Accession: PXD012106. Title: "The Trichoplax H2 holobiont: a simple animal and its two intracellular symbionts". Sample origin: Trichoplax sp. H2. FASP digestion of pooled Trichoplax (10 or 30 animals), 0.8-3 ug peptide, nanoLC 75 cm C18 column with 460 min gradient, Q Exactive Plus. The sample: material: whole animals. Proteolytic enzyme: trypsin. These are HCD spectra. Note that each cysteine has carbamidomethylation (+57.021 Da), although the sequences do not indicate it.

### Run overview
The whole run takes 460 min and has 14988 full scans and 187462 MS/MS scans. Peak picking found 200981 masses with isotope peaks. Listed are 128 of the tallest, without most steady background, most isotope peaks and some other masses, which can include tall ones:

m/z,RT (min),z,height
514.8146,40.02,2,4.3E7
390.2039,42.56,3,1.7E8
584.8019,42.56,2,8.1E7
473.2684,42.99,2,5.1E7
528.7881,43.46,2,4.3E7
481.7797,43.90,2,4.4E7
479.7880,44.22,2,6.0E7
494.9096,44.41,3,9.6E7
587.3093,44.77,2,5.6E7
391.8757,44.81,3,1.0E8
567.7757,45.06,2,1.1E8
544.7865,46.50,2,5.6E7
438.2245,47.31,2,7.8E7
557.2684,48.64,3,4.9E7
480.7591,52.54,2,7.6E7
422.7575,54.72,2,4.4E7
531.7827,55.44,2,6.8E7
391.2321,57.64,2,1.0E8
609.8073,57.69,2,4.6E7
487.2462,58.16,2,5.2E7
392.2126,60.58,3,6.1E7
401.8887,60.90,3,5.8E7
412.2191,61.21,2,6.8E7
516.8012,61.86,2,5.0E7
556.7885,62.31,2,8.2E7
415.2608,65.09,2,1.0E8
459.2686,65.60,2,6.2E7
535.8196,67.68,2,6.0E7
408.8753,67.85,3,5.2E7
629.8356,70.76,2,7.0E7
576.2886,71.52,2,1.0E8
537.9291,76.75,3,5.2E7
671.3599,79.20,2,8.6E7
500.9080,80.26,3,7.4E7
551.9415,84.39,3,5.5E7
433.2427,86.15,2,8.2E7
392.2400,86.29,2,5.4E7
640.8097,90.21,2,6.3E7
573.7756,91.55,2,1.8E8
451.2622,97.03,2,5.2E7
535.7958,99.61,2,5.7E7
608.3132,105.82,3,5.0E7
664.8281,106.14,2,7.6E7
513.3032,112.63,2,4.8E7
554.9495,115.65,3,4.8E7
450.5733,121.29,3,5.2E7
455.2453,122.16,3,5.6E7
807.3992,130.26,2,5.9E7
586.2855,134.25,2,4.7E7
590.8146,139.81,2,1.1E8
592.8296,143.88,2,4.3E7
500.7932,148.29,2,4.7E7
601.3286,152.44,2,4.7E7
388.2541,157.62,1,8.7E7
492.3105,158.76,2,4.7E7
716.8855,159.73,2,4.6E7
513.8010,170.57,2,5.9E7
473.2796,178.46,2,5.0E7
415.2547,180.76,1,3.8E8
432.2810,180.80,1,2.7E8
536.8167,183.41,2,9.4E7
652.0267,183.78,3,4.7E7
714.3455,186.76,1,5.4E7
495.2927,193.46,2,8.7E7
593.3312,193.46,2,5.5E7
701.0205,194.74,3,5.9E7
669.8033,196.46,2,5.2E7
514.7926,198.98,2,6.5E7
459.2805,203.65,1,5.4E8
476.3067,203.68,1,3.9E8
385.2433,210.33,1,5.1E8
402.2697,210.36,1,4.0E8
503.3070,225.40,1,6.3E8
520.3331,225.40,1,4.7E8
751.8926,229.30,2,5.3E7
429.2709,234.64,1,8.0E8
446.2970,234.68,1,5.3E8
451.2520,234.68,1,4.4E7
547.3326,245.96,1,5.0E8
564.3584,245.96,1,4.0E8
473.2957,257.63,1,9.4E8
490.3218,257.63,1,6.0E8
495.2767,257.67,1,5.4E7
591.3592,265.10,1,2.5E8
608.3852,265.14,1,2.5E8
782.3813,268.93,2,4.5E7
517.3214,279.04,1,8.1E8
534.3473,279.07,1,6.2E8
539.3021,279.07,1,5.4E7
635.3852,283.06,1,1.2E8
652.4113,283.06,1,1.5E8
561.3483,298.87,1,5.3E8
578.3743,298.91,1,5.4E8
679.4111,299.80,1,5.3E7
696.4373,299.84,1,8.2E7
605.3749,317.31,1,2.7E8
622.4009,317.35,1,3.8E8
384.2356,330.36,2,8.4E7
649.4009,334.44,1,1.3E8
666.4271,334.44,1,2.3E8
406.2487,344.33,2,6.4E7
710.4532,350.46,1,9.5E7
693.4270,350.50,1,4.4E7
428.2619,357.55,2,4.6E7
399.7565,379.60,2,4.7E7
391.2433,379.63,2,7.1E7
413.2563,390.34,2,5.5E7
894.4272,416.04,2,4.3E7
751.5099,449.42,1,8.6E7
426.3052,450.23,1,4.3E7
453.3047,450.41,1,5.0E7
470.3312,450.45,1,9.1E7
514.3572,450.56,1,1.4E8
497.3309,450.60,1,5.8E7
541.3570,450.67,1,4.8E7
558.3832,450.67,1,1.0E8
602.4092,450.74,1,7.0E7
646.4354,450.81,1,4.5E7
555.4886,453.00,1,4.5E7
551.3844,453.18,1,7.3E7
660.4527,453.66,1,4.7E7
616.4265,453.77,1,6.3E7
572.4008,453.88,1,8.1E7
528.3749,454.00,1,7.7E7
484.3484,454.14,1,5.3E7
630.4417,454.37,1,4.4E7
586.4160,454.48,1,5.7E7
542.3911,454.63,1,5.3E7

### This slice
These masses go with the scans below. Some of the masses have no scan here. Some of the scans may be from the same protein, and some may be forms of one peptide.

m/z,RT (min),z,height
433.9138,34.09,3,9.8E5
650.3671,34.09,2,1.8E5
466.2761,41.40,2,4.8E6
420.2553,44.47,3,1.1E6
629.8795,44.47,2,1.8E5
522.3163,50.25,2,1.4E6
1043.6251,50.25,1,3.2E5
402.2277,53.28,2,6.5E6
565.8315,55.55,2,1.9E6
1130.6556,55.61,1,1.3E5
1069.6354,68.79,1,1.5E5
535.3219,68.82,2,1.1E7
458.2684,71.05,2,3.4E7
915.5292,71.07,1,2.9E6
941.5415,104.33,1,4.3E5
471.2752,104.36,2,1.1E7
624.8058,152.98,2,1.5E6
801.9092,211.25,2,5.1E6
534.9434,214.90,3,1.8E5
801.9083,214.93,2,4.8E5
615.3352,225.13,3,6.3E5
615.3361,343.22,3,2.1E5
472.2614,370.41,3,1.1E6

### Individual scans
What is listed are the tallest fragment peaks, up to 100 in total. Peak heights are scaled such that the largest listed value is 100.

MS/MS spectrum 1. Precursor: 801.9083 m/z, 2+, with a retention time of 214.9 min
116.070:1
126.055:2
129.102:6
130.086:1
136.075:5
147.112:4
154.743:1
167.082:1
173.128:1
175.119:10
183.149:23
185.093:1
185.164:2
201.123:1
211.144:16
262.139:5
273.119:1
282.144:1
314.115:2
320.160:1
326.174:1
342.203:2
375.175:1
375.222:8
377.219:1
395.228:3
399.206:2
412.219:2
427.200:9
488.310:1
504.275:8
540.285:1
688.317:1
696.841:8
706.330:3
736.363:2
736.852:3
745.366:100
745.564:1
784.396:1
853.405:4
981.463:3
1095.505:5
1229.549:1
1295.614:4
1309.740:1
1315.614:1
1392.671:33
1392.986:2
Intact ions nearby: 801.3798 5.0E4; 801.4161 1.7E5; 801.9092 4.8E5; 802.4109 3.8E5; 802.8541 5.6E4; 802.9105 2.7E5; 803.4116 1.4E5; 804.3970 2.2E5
Best match: IPPSINQFSDTLDR (secure, 99%)
From: 60S ribosomal protein L7a (TRIADDRAFT_37190, B3RP05, Trichoplax adhaerens)
Fragment ions: 167.082: int. PS-H2O; 173.128: int. SI-CO; 175.119: y1; 183.149: a2; 185.093: int. PS; 201.123: int. SI; 211.144: b2; 273.119: y2-NH3; 282.144: int. PPS; 377.219: b4-H2O; 395.228: b4; 412.219: int. PSIN; 427.200: y7^2; 504.275: y4; 688.317: y6-H2O; 696.841: y12^2; 706.330: y6; 736.363: y13-H2O^2; 736.852: y13-NH3^2; 745.366: y13^2; 853.405: y7; 981.463: y8; 1095.505: y9; 1295.614: y11; 1392.671: y12

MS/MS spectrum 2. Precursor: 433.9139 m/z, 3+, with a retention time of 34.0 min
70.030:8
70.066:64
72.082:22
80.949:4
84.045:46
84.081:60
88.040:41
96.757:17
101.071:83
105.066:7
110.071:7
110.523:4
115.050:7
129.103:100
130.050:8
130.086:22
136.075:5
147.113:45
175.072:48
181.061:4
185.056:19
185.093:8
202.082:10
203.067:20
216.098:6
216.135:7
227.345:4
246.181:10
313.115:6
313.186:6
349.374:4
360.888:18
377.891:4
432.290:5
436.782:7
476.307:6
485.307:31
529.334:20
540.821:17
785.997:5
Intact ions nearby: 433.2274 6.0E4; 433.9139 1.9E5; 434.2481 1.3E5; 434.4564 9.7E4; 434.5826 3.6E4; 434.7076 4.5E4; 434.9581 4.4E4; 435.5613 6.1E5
Best match: DSQPSKKPSVVK (secure, 99%)
From: 60S ribosomal protein L7a (TRIADDRAFT_37190, B3RP05, Trichoplax adhaerens)
Fragment ions: 70.066: immonium P; 72.082: immonium V; 84.045: immonium Q-NH3; 84.081: immonium K-NH3; 88.040: a1; 101.071: immonium Q; 129.103: y1-H2O; 130.086: y1-NH3; 147.113: y1; 175.072: a2; 185.056: b2-H2O; 185.093: int. PS; 203.067: b2; 216.098: int. SQ; 216.135: int. SK; 246.181: y2; 313.115: b3-H2O; 313.186: int. PSK; 436.782: y8^2; 476.307: y9-H2O^2; 485.307: y9^2; 529.334: y5; 540.821: y10-NH3^2

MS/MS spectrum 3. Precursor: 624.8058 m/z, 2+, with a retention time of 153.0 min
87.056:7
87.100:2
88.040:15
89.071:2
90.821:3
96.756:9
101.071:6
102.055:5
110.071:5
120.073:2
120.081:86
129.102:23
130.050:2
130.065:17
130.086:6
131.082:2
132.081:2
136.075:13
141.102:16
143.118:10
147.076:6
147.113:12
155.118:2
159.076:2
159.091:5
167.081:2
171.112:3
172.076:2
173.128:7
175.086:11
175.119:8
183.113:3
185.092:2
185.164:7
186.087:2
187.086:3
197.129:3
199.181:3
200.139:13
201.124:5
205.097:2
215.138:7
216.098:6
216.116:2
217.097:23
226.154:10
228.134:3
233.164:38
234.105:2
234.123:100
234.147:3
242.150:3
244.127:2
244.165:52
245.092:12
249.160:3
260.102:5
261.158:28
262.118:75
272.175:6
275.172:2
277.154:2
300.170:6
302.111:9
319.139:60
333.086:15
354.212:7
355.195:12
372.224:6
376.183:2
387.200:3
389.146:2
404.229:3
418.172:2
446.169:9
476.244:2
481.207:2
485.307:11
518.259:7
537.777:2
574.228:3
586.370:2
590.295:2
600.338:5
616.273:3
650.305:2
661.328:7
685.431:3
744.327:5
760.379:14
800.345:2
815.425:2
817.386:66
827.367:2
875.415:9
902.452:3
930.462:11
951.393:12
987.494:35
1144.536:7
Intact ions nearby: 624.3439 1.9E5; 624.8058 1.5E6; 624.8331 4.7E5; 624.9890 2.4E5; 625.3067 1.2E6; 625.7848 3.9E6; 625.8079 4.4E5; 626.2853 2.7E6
Best match: NFGIGCDIQPK (secure, 99%)
From: 60S ribosomal protein L7a (TRIADDRAFT_37190, B3RP05, Trichoplax adhaerens)
Fragment ions: 87.056: a1; 88.040: immonium D; 101.071: immonium Q; 120.081: immonium F; 129.102: y1-H2O; 130.086: y1-NH3; 143.118: int. GI-CO; 147.113: y1; 171.112: int. GI; 205.097: int. FG; 226.154: y2-H2O; 228.134: int. GIG; 234.123: a2; 242.150: int. IQ; 244.165: y2; 245.092: b2-NH3; 262.118: b2; 302.111: b3-NH3; 319.139: b3; 333.086: int. GCD; 354.212: y3-H2O; 355.195: y3-NH3; 372.224: y3; 389.146: int. CDI; 446.169: int. IGCD; 485.307: y4; 600.338: y5; 817.386: y7; 930.462: y8; 987.494: y9

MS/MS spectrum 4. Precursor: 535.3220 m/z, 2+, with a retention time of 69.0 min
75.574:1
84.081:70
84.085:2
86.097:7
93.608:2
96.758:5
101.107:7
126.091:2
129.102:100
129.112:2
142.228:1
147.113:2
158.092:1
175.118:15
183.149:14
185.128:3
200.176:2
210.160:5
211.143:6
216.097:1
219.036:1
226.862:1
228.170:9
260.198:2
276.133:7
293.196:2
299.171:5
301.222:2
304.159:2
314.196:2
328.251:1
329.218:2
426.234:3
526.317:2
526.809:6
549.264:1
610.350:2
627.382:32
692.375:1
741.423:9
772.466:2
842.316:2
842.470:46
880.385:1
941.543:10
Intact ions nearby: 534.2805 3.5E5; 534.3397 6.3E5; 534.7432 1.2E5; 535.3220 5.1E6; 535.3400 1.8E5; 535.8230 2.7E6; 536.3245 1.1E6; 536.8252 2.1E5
Best match: KVTNPLIER (secure, 99%)
From: 60S ribosomal protein L7a (TRIADDRAFT_37190, B3RP05, Trichoplax adhaerens)
Fragment ions: 84.081: immonium K-NH3; 86.097: immonium L/I; 101.107: a1; 129.112: immonium R; 158.092: y1-NH3; 175.118: y1; 200.176: a2; 210.160: b2-H2O; 211.143: b2-NH3; 216.097: int. TN; 228.170: b2; 301.222: a3; 304.159: y2; 314.196: y5^2; 329.218: b3; 426.234: b4-NH3; 526.317: precursor-H2O^2; 526.809: precursor-NH3^2; 610.350: y5-NH3; 627.382: y5; 741.423: y6; 842.470: y7; 941.543: y8

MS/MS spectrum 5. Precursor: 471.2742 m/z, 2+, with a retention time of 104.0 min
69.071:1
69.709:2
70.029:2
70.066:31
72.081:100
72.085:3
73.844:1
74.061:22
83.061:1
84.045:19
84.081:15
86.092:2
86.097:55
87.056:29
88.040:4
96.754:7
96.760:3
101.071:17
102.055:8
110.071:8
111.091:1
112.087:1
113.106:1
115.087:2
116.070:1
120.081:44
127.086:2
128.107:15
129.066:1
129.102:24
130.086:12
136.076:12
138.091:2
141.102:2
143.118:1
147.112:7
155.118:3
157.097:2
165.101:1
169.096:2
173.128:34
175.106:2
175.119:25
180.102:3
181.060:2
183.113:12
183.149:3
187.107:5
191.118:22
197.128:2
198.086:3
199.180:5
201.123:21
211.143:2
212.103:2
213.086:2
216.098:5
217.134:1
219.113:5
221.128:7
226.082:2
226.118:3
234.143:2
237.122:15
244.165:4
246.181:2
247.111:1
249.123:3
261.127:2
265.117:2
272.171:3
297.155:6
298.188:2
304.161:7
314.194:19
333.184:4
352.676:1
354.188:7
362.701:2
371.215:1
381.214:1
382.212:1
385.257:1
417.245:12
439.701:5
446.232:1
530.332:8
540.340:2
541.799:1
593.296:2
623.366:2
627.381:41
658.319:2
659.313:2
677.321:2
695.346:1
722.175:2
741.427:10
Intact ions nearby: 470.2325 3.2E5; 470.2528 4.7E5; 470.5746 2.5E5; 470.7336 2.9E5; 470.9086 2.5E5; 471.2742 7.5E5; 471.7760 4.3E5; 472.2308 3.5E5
Against scan 4, this peptide measures about 128.10 Da lighter. Shared peaks include that scan's y1, y2, y5, y5^2 and y6. Shifted by that mass: scan 4's b3 to 201.123 (b2 here).
Best match: VTNPLIER (secure, 99%)
From: 60S ribosomal protein L7a (TRIADDRAFT_37190, B3RP05, Trichoplax adhaerens)
Fragment ions: 70.066: immonium P; 72.081: immonium V; 74.061: immonium T; 84.045: immonium E-H2O; 86.097: immonium L/I; 87.056: immonium N; 102.055: immonium E; 112.087: immonium R-NH3; 173.128: a2; 175.119: y1; 183.113: b2-H2O; 183.149: int. PL-CO; 198.086: int. TN-H2O; 201.123: b2; 211.143: int. PL; 212.103: int. NP; 216.098: int. TN; 297.155: b3-H2O; 304.161: y2; 314.194: y5^2; 362.701: y6-NH3^2; 371.215: y6^2; 417.245: y3; 530.332: y4; 627.381: y5; 741.427: y6

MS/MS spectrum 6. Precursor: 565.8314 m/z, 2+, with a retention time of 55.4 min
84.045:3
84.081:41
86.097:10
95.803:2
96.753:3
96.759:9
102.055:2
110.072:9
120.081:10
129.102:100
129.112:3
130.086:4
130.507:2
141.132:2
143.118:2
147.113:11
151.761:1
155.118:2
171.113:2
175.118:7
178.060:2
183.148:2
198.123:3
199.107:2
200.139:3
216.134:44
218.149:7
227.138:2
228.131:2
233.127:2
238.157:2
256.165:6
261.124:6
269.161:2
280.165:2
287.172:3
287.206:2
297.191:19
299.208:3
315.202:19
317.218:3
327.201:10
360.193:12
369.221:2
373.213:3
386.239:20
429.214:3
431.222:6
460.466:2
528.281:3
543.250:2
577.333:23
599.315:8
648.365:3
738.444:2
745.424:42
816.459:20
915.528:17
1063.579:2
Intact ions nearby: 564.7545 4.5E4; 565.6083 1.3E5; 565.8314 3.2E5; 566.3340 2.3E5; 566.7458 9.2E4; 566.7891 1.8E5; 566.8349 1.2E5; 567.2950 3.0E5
Best match: SKVAPAPYVAK (secure, 99%)
From: 60S ribosomal protein L7a (TRIADDRAFT_37190, B3RP05, Trichoplax adhaerens)
Fragment ions: 84.081: immonium K-NH3; 129.102: y1-H2O; 130.086: y1-NH3; 143.118: int. VA-CO; 147.113: y1; 171.113: int. VA; 198.123: b2-H2O; 199.107: b2-NH3; 200.139: y2-H2O; 216.134: b2; 218.149: y2; 233.127: int. PY-CO; 261.124: int. PY; 287.206: a3; 297.191: b3-H2O; 299.208: y3-H2O; 315.202: b3; 317.218: y3; 360.193: int. PYV; 373.213: y7^2; 386.239: b4; 429.214: int. PAPY; 528.281: int. PAPYV; 577.333: y5; 599.315: int. PAPYVA; 648.365: y6; 745.424: y7; 816.459: y8; 915.528: y9

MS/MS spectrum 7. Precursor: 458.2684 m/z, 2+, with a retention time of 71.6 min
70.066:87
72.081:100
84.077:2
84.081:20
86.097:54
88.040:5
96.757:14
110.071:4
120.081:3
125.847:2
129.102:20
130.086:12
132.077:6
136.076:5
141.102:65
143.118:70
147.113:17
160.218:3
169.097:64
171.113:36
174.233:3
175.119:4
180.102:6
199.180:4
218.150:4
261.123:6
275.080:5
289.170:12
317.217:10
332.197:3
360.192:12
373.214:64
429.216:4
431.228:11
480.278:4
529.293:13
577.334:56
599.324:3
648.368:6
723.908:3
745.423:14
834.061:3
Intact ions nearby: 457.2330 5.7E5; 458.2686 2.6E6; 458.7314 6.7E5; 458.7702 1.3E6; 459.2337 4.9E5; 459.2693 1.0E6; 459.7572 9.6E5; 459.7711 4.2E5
Relative to scan 6, this peptide measures about 215.13 Da lighter. Shared peaks include scan 6's y1, y2, y3, y5, y6, y7 and y7^2. Shifted by that mass: that scan's b4 to 171.113 (b2 here).
Best match: VAPAPYVAK (secure, 99%)
From: 60S ribosomal protein L7a (TRIADDRAFT_37190, B3RP05, Trichoplax adhaerens)
Fragment ions: 70.066: immonium P; 72.081: immonium V; 84.081: immonium K-NH3; 129.102: y1-H2O; 130.086: y1-NH3; 136.076: immonium Y; 141.102: int. AP-CO; 143.118: a2; 147.113: y1; 169.097: int. AP; 171.113: b2; 218.150: y2; 261.123: int. PY; 289.170: y5^2; 317.217: y3; 360.192: int. PYV; 373.214: y7^2; 429.216: int. PAPY; 431.228: int. APYV; 480.278: y4; 577.334: y5; 599.324: b6; 648.368: y6; 745.423: y7

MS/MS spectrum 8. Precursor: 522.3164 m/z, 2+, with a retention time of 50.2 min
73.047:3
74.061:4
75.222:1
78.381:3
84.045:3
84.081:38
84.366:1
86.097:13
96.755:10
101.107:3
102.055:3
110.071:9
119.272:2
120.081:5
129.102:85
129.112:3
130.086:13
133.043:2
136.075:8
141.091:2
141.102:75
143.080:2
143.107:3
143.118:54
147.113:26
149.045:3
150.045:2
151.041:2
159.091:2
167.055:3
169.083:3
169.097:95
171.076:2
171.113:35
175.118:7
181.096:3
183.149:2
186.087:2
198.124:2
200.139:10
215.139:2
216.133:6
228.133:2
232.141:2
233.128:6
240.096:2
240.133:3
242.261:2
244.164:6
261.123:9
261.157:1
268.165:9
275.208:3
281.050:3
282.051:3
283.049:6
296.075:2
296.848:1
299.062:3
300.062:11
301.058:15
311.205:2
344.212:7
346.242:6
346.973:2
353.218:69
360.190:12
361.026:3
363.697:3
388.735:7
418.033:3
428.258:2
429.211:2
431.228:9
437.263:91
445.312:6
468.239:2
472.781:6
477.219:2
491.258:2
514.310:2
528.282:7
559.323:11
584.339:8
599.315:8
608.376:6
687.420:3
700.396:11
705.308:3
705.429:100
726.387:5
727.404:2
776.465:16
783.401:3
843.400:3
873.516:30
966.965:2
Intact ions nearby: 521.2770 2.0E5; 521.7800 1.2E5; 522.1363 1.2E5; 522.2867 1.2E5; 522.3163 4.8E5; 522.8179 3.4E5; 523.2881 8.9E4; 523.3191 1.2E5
Compared with scan 7, the neutral mass is about 128.10 Da heavier. Recurring here: that scan's b2, b6 and y1. Shifted by that mass, divided by the ion's charge: scan 7's y2 to 346.242 (y3 here), y3 to 445.312 (y4 here), y4 to 608.376 (y5 here), y5 to 705.429 (y6 here), y5^2 to 353.218 (y6^2 here).
Best match: VAPAPYVAKK (secure, 99%)
From: 60S ribosomal protein L7a (TRIADDRAFT_37190, B3RP05, Trichoplax adhaerens)
Fragment ions: 84.081: immonium K-NH3; 101.107: immonium K; 129.102: y1-H2O; 130.086: y1-NH3; 136.075: immonium Y; 141.102: int. AP-CO; 143.118: a2; 147.113: y1; 169.097: int. AP; 171.113: b2; 200.139: int. AK; 233.128: int. PY-CO; 240.133: int. APA; 261.123: int. PY; 268.165: b3; 275.208: y2; 346.242: y3; 353.218: y6^2; 360.190: int. PYV; 388.735: y7^2; 429.211: int. PAPY; 431.228: int. APYV; 437.263: y8^2; 445.312: y4; 472.781: y9^2; 528.282: int. PAPYV; 559.323: int. PYVAK; 599.315: b6; 608.376: y5; 705.429: y6; 776.465: y7; 873.516: y8

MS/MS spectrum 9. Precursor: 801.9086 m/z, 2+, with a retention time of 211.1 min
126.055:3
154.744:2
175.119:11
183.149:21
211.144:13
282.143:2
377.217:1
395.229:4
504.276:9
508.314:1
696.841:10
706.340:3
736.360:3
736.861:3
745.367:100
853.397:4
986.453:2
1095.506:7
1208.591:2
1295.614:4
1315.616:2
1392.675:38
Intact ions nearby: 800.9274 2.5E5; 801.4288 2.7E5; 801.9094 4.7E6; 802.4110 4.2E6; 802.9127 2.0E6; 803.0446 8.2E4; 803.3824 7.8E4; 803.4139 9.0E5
Same precursor as scan 1, but 4 min earlier. Recurring here: scan 1's y4, y6, y7, y9, y11, y12, y12^2 and y13^2.
Best match: IPPSINQFSDTLDR (secure, 99%)
From: 60S ribosomal protein L7a (TRIADDRAFT_37190, B3RP05, Trichoplax adhaerens)
Fragment ions: 175.119: y1; 183.149: a2; 211.144: b2; 282.143: int. PPS; 377.217: b4-H2O; 395.229: b4; 504.276: y4; 508.314: b5; 696.841: y12^2; 706.340: y6; 736.360: y13-H2O^2; 736.861: y13-NH3^2; 745.367: y13^2; 853.397: y7; 1095.506: y9; 1208.591: y10; 1295.614: y11; 1392.675: y12

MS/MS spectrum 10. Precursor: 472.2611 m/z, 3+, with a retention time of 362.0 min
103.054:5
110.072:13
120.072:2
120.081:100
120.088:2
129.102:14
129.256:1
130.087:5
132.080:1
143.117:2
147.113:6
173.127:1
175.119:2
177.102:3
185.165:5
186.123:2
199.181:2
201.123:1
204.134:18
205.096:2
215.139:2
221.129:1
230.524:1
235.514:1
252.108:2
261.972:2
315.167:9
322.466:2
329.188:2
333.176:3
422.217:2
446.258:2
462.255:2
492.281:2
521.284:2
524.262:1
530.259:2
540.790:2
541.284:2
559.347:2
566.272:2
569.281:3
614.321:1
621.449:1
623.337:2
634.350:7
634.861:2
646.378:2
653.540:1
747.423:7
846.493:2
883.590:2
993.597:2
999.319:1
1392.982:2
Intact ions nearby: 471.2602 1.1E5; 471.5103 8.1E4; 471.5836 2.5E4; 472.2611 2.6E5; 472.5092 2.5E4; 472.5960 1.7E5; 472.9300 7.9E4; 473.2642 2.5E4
Best match: FGLNHVTSLIEGK (secure, 99%)
From: 60S ribosomal protein L7a (TRIADDRAFT_37190, B3RP05, Trichoplax adhaerens)
Fragment ions: 110.072: immonium H; 120.081: immonium F; 129.102: y1-H2O; 130.087: y1-NH3; 147.113: y1; 173.127: int. VT-CO; 177.102: a2; 186.123: y2-H2O; 201.123: int. VT; 204.134: y2; 205.096: b2; 252.108: int. NH; 315.167: y3-H2O; 333.176: y3; 422.217: int. GLNH; 446.258: y4; 492.281: y9^2; 540.790: y10-NH3^2; 541.284: a5; 559.347: y5; 569.281: b5; 634.350: y12^2; 646.378: y6; 747.423: y7; 846.493: y8

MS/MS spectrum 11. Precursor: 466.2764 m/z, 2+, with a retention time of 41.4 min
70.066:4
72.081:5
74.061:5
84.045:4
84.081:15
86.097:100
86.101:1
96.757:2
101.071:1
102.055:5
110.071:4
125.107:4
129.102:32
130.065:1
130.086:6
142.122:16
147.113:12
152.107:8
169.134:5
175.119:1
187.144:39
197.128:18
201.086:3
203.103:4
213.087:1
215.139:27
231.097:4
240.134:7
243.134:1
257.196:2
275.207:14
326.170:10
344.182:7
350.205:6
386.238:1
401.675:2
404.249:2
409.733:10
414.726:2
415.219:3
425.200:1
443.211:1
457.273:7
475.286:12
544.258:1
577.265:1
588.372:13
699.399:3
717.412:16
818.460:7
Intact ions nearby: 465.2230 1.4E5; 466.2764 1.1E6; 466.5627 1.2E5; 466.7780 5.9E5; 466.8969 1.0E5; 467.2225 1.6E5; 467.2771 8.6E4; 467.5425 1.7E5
Best match: LTEIAEKK (secure, 99%)
From: 60S ribosomal protein L7a (TRIADDRAFT_37190, B3RP05, Trichoplax adhaerens)
Fragment ions: 74.061: immonium T; 84.045: immonium E-H2O; 84.081: immonium K-NH3; 86.097: immonium L/I; 102.055: immonium E; 129.102: y1-H2O; 130.086: y1-NH3; 147.113: y1; 187.144: a2; 197.128: b2-H2O; 201.086: int. AE; 203.103: int. TE-CO; 213.087: int. TE-H2O; 215.139: b2; 231.097: int. TE; 243.134: int. EI; 257.196: y2-H2O; 275.207: y2; 326.170: b3-H2O; 344.182: b3; 350.205: y6-H2O^2; 386.238: y3-H2O; 404.249: y3; 409.733: y7^2; 415.219: int. TEIA; 443.211: int. EIAE; 457.273: y4-H2O; 475.286: y4; 588.372: y5; 699.399: y6-H2O; 717.412: y6; 818.460: y7

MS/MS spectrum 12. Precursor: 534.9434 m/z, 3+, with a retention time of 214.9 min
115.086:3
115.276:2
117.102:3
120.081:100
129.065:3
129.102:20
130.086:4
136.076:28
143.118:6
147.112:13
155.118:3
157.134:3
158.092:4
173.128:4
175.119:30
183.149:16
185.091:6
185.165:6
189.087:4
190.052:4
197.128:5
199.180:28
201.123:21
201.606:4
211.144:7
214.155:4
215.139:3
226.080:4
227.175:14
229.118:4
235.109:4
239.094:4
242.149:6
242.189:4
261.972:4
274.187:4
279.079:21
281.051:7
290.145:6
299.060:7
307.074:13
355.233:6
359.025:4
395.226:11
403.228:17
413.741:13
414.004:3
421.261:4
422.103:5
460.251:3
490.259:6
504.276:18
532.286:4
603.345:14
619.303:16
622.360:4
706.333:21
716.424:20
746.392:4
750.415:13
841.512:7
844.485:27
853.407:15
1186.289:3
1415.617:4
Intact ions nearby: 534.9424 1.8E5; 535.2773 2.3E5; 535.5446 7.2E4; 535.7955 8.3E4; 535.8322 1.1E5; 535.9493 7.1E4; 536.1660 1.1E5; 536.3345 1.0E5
Same neutral mass as scan 9, in a different charge state, but 4 min later. Recurring here: scan 9's b2, b4, y1, y4, y6 and y7.
Best match: IPPSINQFSDTLDR (secure, 99%)
From: 60S ribosomal protein L7a (TRIADDRAFT_37190, B3RP05, Trichoplax adhaerens)
Fragment ions: 120.081: immonium F; 158.092: y1-NH3; 173.128: int. SI-CO; 175.119: y1; 183.149: a2; 185.091: int. PS; 197.128: int. TL-H2O; 201.123: int. SI; 211.144: b2; 215.139: int. TL; 229.118: int. LD; 235.109: int. FS; 290.145: y2; 395.226: b4; 403.228: y3; 504.276: y4; 619.303: y5; 622.360: b6; 706.333: y6; 750.415: b7; 853.407: y7

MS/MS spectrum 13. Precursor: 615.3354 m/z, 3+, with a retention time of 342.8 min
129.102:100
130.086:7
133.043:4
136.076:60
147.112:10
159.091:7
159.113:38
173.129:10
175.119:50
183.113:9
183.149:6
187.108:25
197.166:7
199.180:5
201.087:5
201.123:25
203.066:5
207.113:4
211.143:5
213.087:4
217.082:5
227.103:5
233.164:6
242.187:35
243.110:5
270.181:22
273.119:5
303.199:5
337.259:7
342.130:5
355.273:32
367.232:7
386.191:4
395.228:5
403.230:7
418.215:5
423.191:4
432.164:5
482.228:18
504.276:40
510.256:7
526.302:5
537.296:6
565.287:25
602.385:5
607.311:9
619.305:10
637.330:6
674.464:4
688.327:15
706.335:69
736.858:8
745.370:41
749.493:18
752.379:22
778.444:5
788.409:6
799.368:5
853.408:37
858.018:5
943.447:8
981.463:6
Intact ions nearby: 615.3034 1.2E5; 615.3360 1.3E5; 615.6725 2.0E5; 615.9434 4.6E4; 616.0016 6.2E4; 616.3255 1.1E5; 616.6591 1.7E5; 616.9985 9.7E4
Compared with scan 12, the neutral mass is about 241.18 Da heavier. Shared peaks include that scan's y1, y3, y4, y5, y6 and y7.
Best match: LKIPPSINQFSDTLDR (secure, 99%)
From: 60S ribosomal protein L7a (TRIADDRAFT_37190, B3RP05, Trichoplax adhaerens)
Fragment ions: 173.129: int. SI-CO; 175.119: y1; 183.113: int. SI-H2O; 183.149: int. IP-CO; 201.123: int. SI; 203.066: int. SD; 211.143: int. IP; 217.082: int. DT; 242.187: b2; 243.110: int. NQ; 273.119: y2-NH3; 337.259: b3-H2O; 355.273: b3; 395.228: int. IPPS; 403.230: y3; 482.228: y8-H2O^2; 504.276: y4; 619.305: y5; 637.330: int. PPSINQ; 688.327: y6-H2O; 706.335: y6; 736.858: y13-NH3^2; 745.370: y13^2; 749.493: b7; 853.408: y7; 981.463: y8

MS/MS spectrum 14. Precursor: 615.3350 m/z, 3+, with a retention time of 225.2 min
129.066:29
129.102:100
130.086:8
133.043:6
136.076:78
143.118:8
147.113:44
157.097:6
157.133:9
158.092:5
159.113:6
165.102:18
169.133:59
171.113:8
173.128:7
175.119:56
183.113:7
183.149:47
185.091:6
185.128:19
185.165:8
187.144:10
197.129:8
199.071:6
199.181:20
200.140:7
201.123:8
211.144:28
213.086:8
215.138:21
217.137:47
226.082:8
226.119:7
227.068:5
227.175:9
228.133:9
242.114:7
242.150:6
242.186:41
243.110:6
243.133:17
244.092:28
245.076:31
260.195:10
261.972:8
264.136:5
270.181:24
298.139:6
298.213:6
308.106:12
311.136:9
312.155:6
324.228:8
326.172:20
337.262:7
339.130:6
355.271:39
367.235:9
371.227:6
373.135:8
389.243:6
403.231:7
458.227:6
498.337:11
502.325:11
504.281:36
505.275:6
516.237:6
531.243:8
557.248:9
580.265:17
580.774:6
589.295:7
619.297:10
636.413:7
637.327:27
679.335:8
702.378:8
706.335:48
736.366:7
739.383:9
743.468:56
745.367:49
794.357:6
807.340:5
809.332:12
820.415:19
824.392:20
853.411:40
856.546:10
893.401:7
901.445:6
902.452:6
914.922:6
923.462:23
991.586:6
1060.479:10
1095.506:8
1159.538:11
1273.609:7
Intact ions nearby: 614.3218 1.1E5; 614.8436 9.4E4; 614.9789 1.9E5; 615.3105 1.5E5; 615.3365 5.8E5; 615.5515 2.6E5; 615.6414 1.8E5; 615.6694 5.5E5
The same precursor as scan 13, but 118 min earlier. The peaks in common include that scan's b3, y1, y3, y4, y5, y6, y7 and y13^2.
Best match: LKIPPSINQFSDTLDR (secure, 99%)
From: 60S ribosomal protein L7a (TRIADDRAFT_37190, B3RP05, Trichoplax adhaerens)
Fragment ions: 158.092: y1-NH3; 169.133: b3-H2O^2; 175.119: y1; 242.186: b2; 337.262: b3-H2O; 355.271: b3; 403.231: y3; 504.281: y4; 619.297: y5; 636.413: b6; 637.327: int. PPSINQ; 706.335: y6; 736.366: y13-H2O^2; 745.367: y13^2; 853.411: y7; 991.586: b9; 1095.506: y9
Likely co-fragmented peptide: GADEILQIEIK (2+, m/z 614.84): 129.066: b2; 147.113: y1; 244.092: b3; 260.195: y2; 373.135: b4; 502.325: y4; 743.468: y6; 856.546: y7

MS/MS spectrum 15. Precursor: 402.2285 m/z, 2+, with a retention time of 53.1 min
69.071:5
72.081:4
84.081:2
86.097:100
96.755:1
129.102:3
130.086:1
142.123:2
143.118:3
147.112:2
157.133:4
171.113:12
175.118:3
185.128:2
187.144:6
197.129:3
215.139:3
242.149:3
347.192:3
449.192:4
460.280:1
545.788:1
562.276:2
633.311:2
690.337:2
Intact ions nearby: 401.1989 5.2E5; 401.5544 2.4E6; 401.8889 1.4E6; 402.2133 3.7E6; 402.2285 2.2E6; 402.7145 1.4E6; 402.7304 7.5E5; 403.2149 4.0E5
Relative to scan 11, this peptide measures about 128.10 Da lighter. Recurring here: scan 11's b2 and y1. Shifted by that mass: scan 11's y4 to 347.192 (y3 here), y5 to 460.280 (y4 here).
Best match: LTEIAEK (secure, 98%)
From: 60S ribosomal protein L7a (TRIADDRAFT_37190, B3RP05, Trichoplax adhaerens)
Fragment ions: 84.081: immonium K-NH3; 86.097: immonium L/I; 129.102: y1-H2O; 130.086: y1-NH3; 147.112: y1; 157.133: int. IA-CO; 185.128: int. IA; 187.144: a2; 197.129: b2-H2O; 215.139: b2; 347.192: y3; 460.280: y4
Likely co-fragmented peptide: IGALCNR (2+, m/z 402.21): 171.113: b2; 175.118: y1; 242.149: b3; 449.192: y3; 562.276: y4; 633.311: y5; 690.337: y6

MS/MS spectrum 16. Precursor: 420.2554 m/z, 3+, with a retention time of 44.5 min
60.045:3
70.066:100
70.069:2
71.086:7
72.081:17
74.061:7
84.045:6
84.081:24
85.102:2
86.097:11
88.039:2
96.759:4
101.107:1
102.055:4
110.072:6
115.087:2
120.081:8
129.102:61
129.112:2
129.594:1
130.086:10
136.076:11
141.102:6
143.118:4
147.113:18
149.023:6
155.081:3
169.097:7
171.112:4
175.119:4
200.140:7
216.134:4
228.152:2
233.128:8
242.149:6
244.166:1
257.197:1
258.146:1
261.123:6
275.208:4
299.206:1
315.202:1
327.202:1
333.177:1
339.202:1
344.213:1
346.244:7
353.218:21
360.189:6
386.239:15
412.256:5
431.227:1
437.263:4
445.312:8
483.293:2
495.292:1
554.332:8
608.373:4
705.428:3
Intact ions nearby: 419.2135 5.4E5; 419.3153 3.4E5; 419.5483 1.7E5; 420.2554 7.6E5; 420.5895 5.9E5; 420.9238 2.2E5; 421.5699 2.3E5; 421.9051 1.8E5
Compared with scan 6, the neutral mass is about 128.10 Da heavier. Shared peaks include scan 6's b2, b3, b4 and y1. Moved by the same mass, divided by the ion's charge: scan 6's y2 to 346.244 (y3 here), y3 to 445.312 (y4 here), y5 to 705.428 (y6 here), y7^2 to 437.263 (y8^2 here).
Best match: SKVAPAPYVAKK (secure, 99%)
From: 60S ribosomal protein L7a (TRIADDRAFT_37190, B3RP05, Trichoplax adhaerens)
Fragment ions: 60.045: a1; 70.066: immonium P; 72.081: immonium V; 74.061: y1^2; 84.081: immonium K-NH3; 101.107: immonium K; 129.102: y1-H2O; 129.594: y2-NH3^2; 130.086: y1-NH3; 136.076: immonium Y; 141.102: int. AP-CO; 143.118: int. VA-CO; 147.113: y1; 169.097: int. AP; 171.112: int. VA; 200.140: int. AK; 216.134: b2; 233.128: int. PY-CO; 242.149: b5^2; 257.197: y2-H2O; 261.123: int. PY; 275.208: y2; 299.206: int. KVA; 315.202: b3; 339.202: int. VAPA; 346.244: y3; 353.218: y6^2; 360.189: int. PYV; 386.239: b4; 431.227: int. APYV; 437.263: y8^2; 445.312: y4; 483.293: b5; 554.332: b6; 608.373: y5; 705.428: y6

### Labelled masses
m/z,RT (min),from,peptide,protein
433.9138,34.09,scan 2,DSQPSKKPSVVK,60S ribosomal protein L7a (B3RP05)
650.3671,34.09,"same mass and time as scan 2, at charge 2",DSQPSKKPSVVK,60S ribosomal protein L7a (B3RP05)
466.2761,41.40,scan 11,LTEIAEKK,60S ribosomal protein L7a (B3RP05)
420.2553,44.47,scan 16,SKVAPAPYVAKK,60S ribosomal protein L7a (B3RP05)
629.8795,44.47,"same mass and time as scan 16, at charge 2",SKVAPAPYVAKK,60S ribosomal protein L7a (B3RP05)
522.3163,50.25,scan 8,VAPAPYVAKK,60S ribosomal protein L7a (B3RP05)
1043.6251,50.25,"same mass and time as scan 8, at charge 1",VAPAPYVAKK,60S ribosomal protein L7a (B3RP05)
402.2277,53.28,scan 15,LTEIAEK,60S ribosomal protein L7a (B3RP05)
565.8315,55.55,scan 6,SKVAPAPYVAK,60S ribosomal protein L7a (B3RP05)
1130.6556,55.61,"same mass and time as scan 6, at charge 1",SKVAPAPYVAK,60S ribosomal protein L7a (B3RP05)
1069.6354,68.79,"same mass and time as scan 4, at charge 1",KVTNPLIER,60S ribosomal protein L7a (B3RP05)
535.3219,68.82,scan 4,KVTNPLIER,60S ribosomal protein L7a (B3RP05)
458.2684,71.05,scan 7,VAPAPYVAK,60S ribosomal protein L7a (B3RP05)
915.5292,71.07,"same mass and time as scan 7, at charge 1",VAPAPYVAK,60S ribosomal protein L7a (B3RP05)
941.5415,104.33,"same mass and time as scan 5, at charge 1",VTNPLIER,60S ribosomal protein L7a (B3RP05)
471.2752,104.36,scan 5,VTNPLIER,60S ribosomal protein L7a (B3RP05)
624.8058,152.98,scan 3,NFGIGCDIQPK,60S ribosomal protein L7a (B3RP05)
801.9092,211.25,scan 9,IPPSINQFSDTLDR,60S ribosomal protein L7a (B3RP05)
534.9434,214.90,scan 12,IPPSINQFSDTLDR,60S ribosomal protein L7a (B3RP05)
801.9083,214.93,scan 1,IPPSINQFSDTLDR,60S ribosomal protein L7a (B3RP05)
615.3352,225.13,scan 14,LKIPPSINQFSDTLDR,60S ribosomal protein L7a (B3RP05)
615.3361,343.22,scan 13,LKIPPSINQFSDTLDR,60S ribosomal protein L7a (B3RP05)
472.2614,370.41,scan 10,FGLNHVTSLIEGK,60S ribosomal protein L7a (B3RP05)

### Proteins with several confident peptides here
- Scans 1, 2, 3, 4, 5, 6, 7, 8, 9, 10, 11, 12, 13, 14, 15 and 16: 13 peptides of 60S ribosomal protein L7a (TRIADDRAFT_37190, B3RP05, Trichoplax adhaerens). These scans cover residues 9-20, 25-33, 37-47, 73-88, 113-120 and 125-149 of its 265 residues.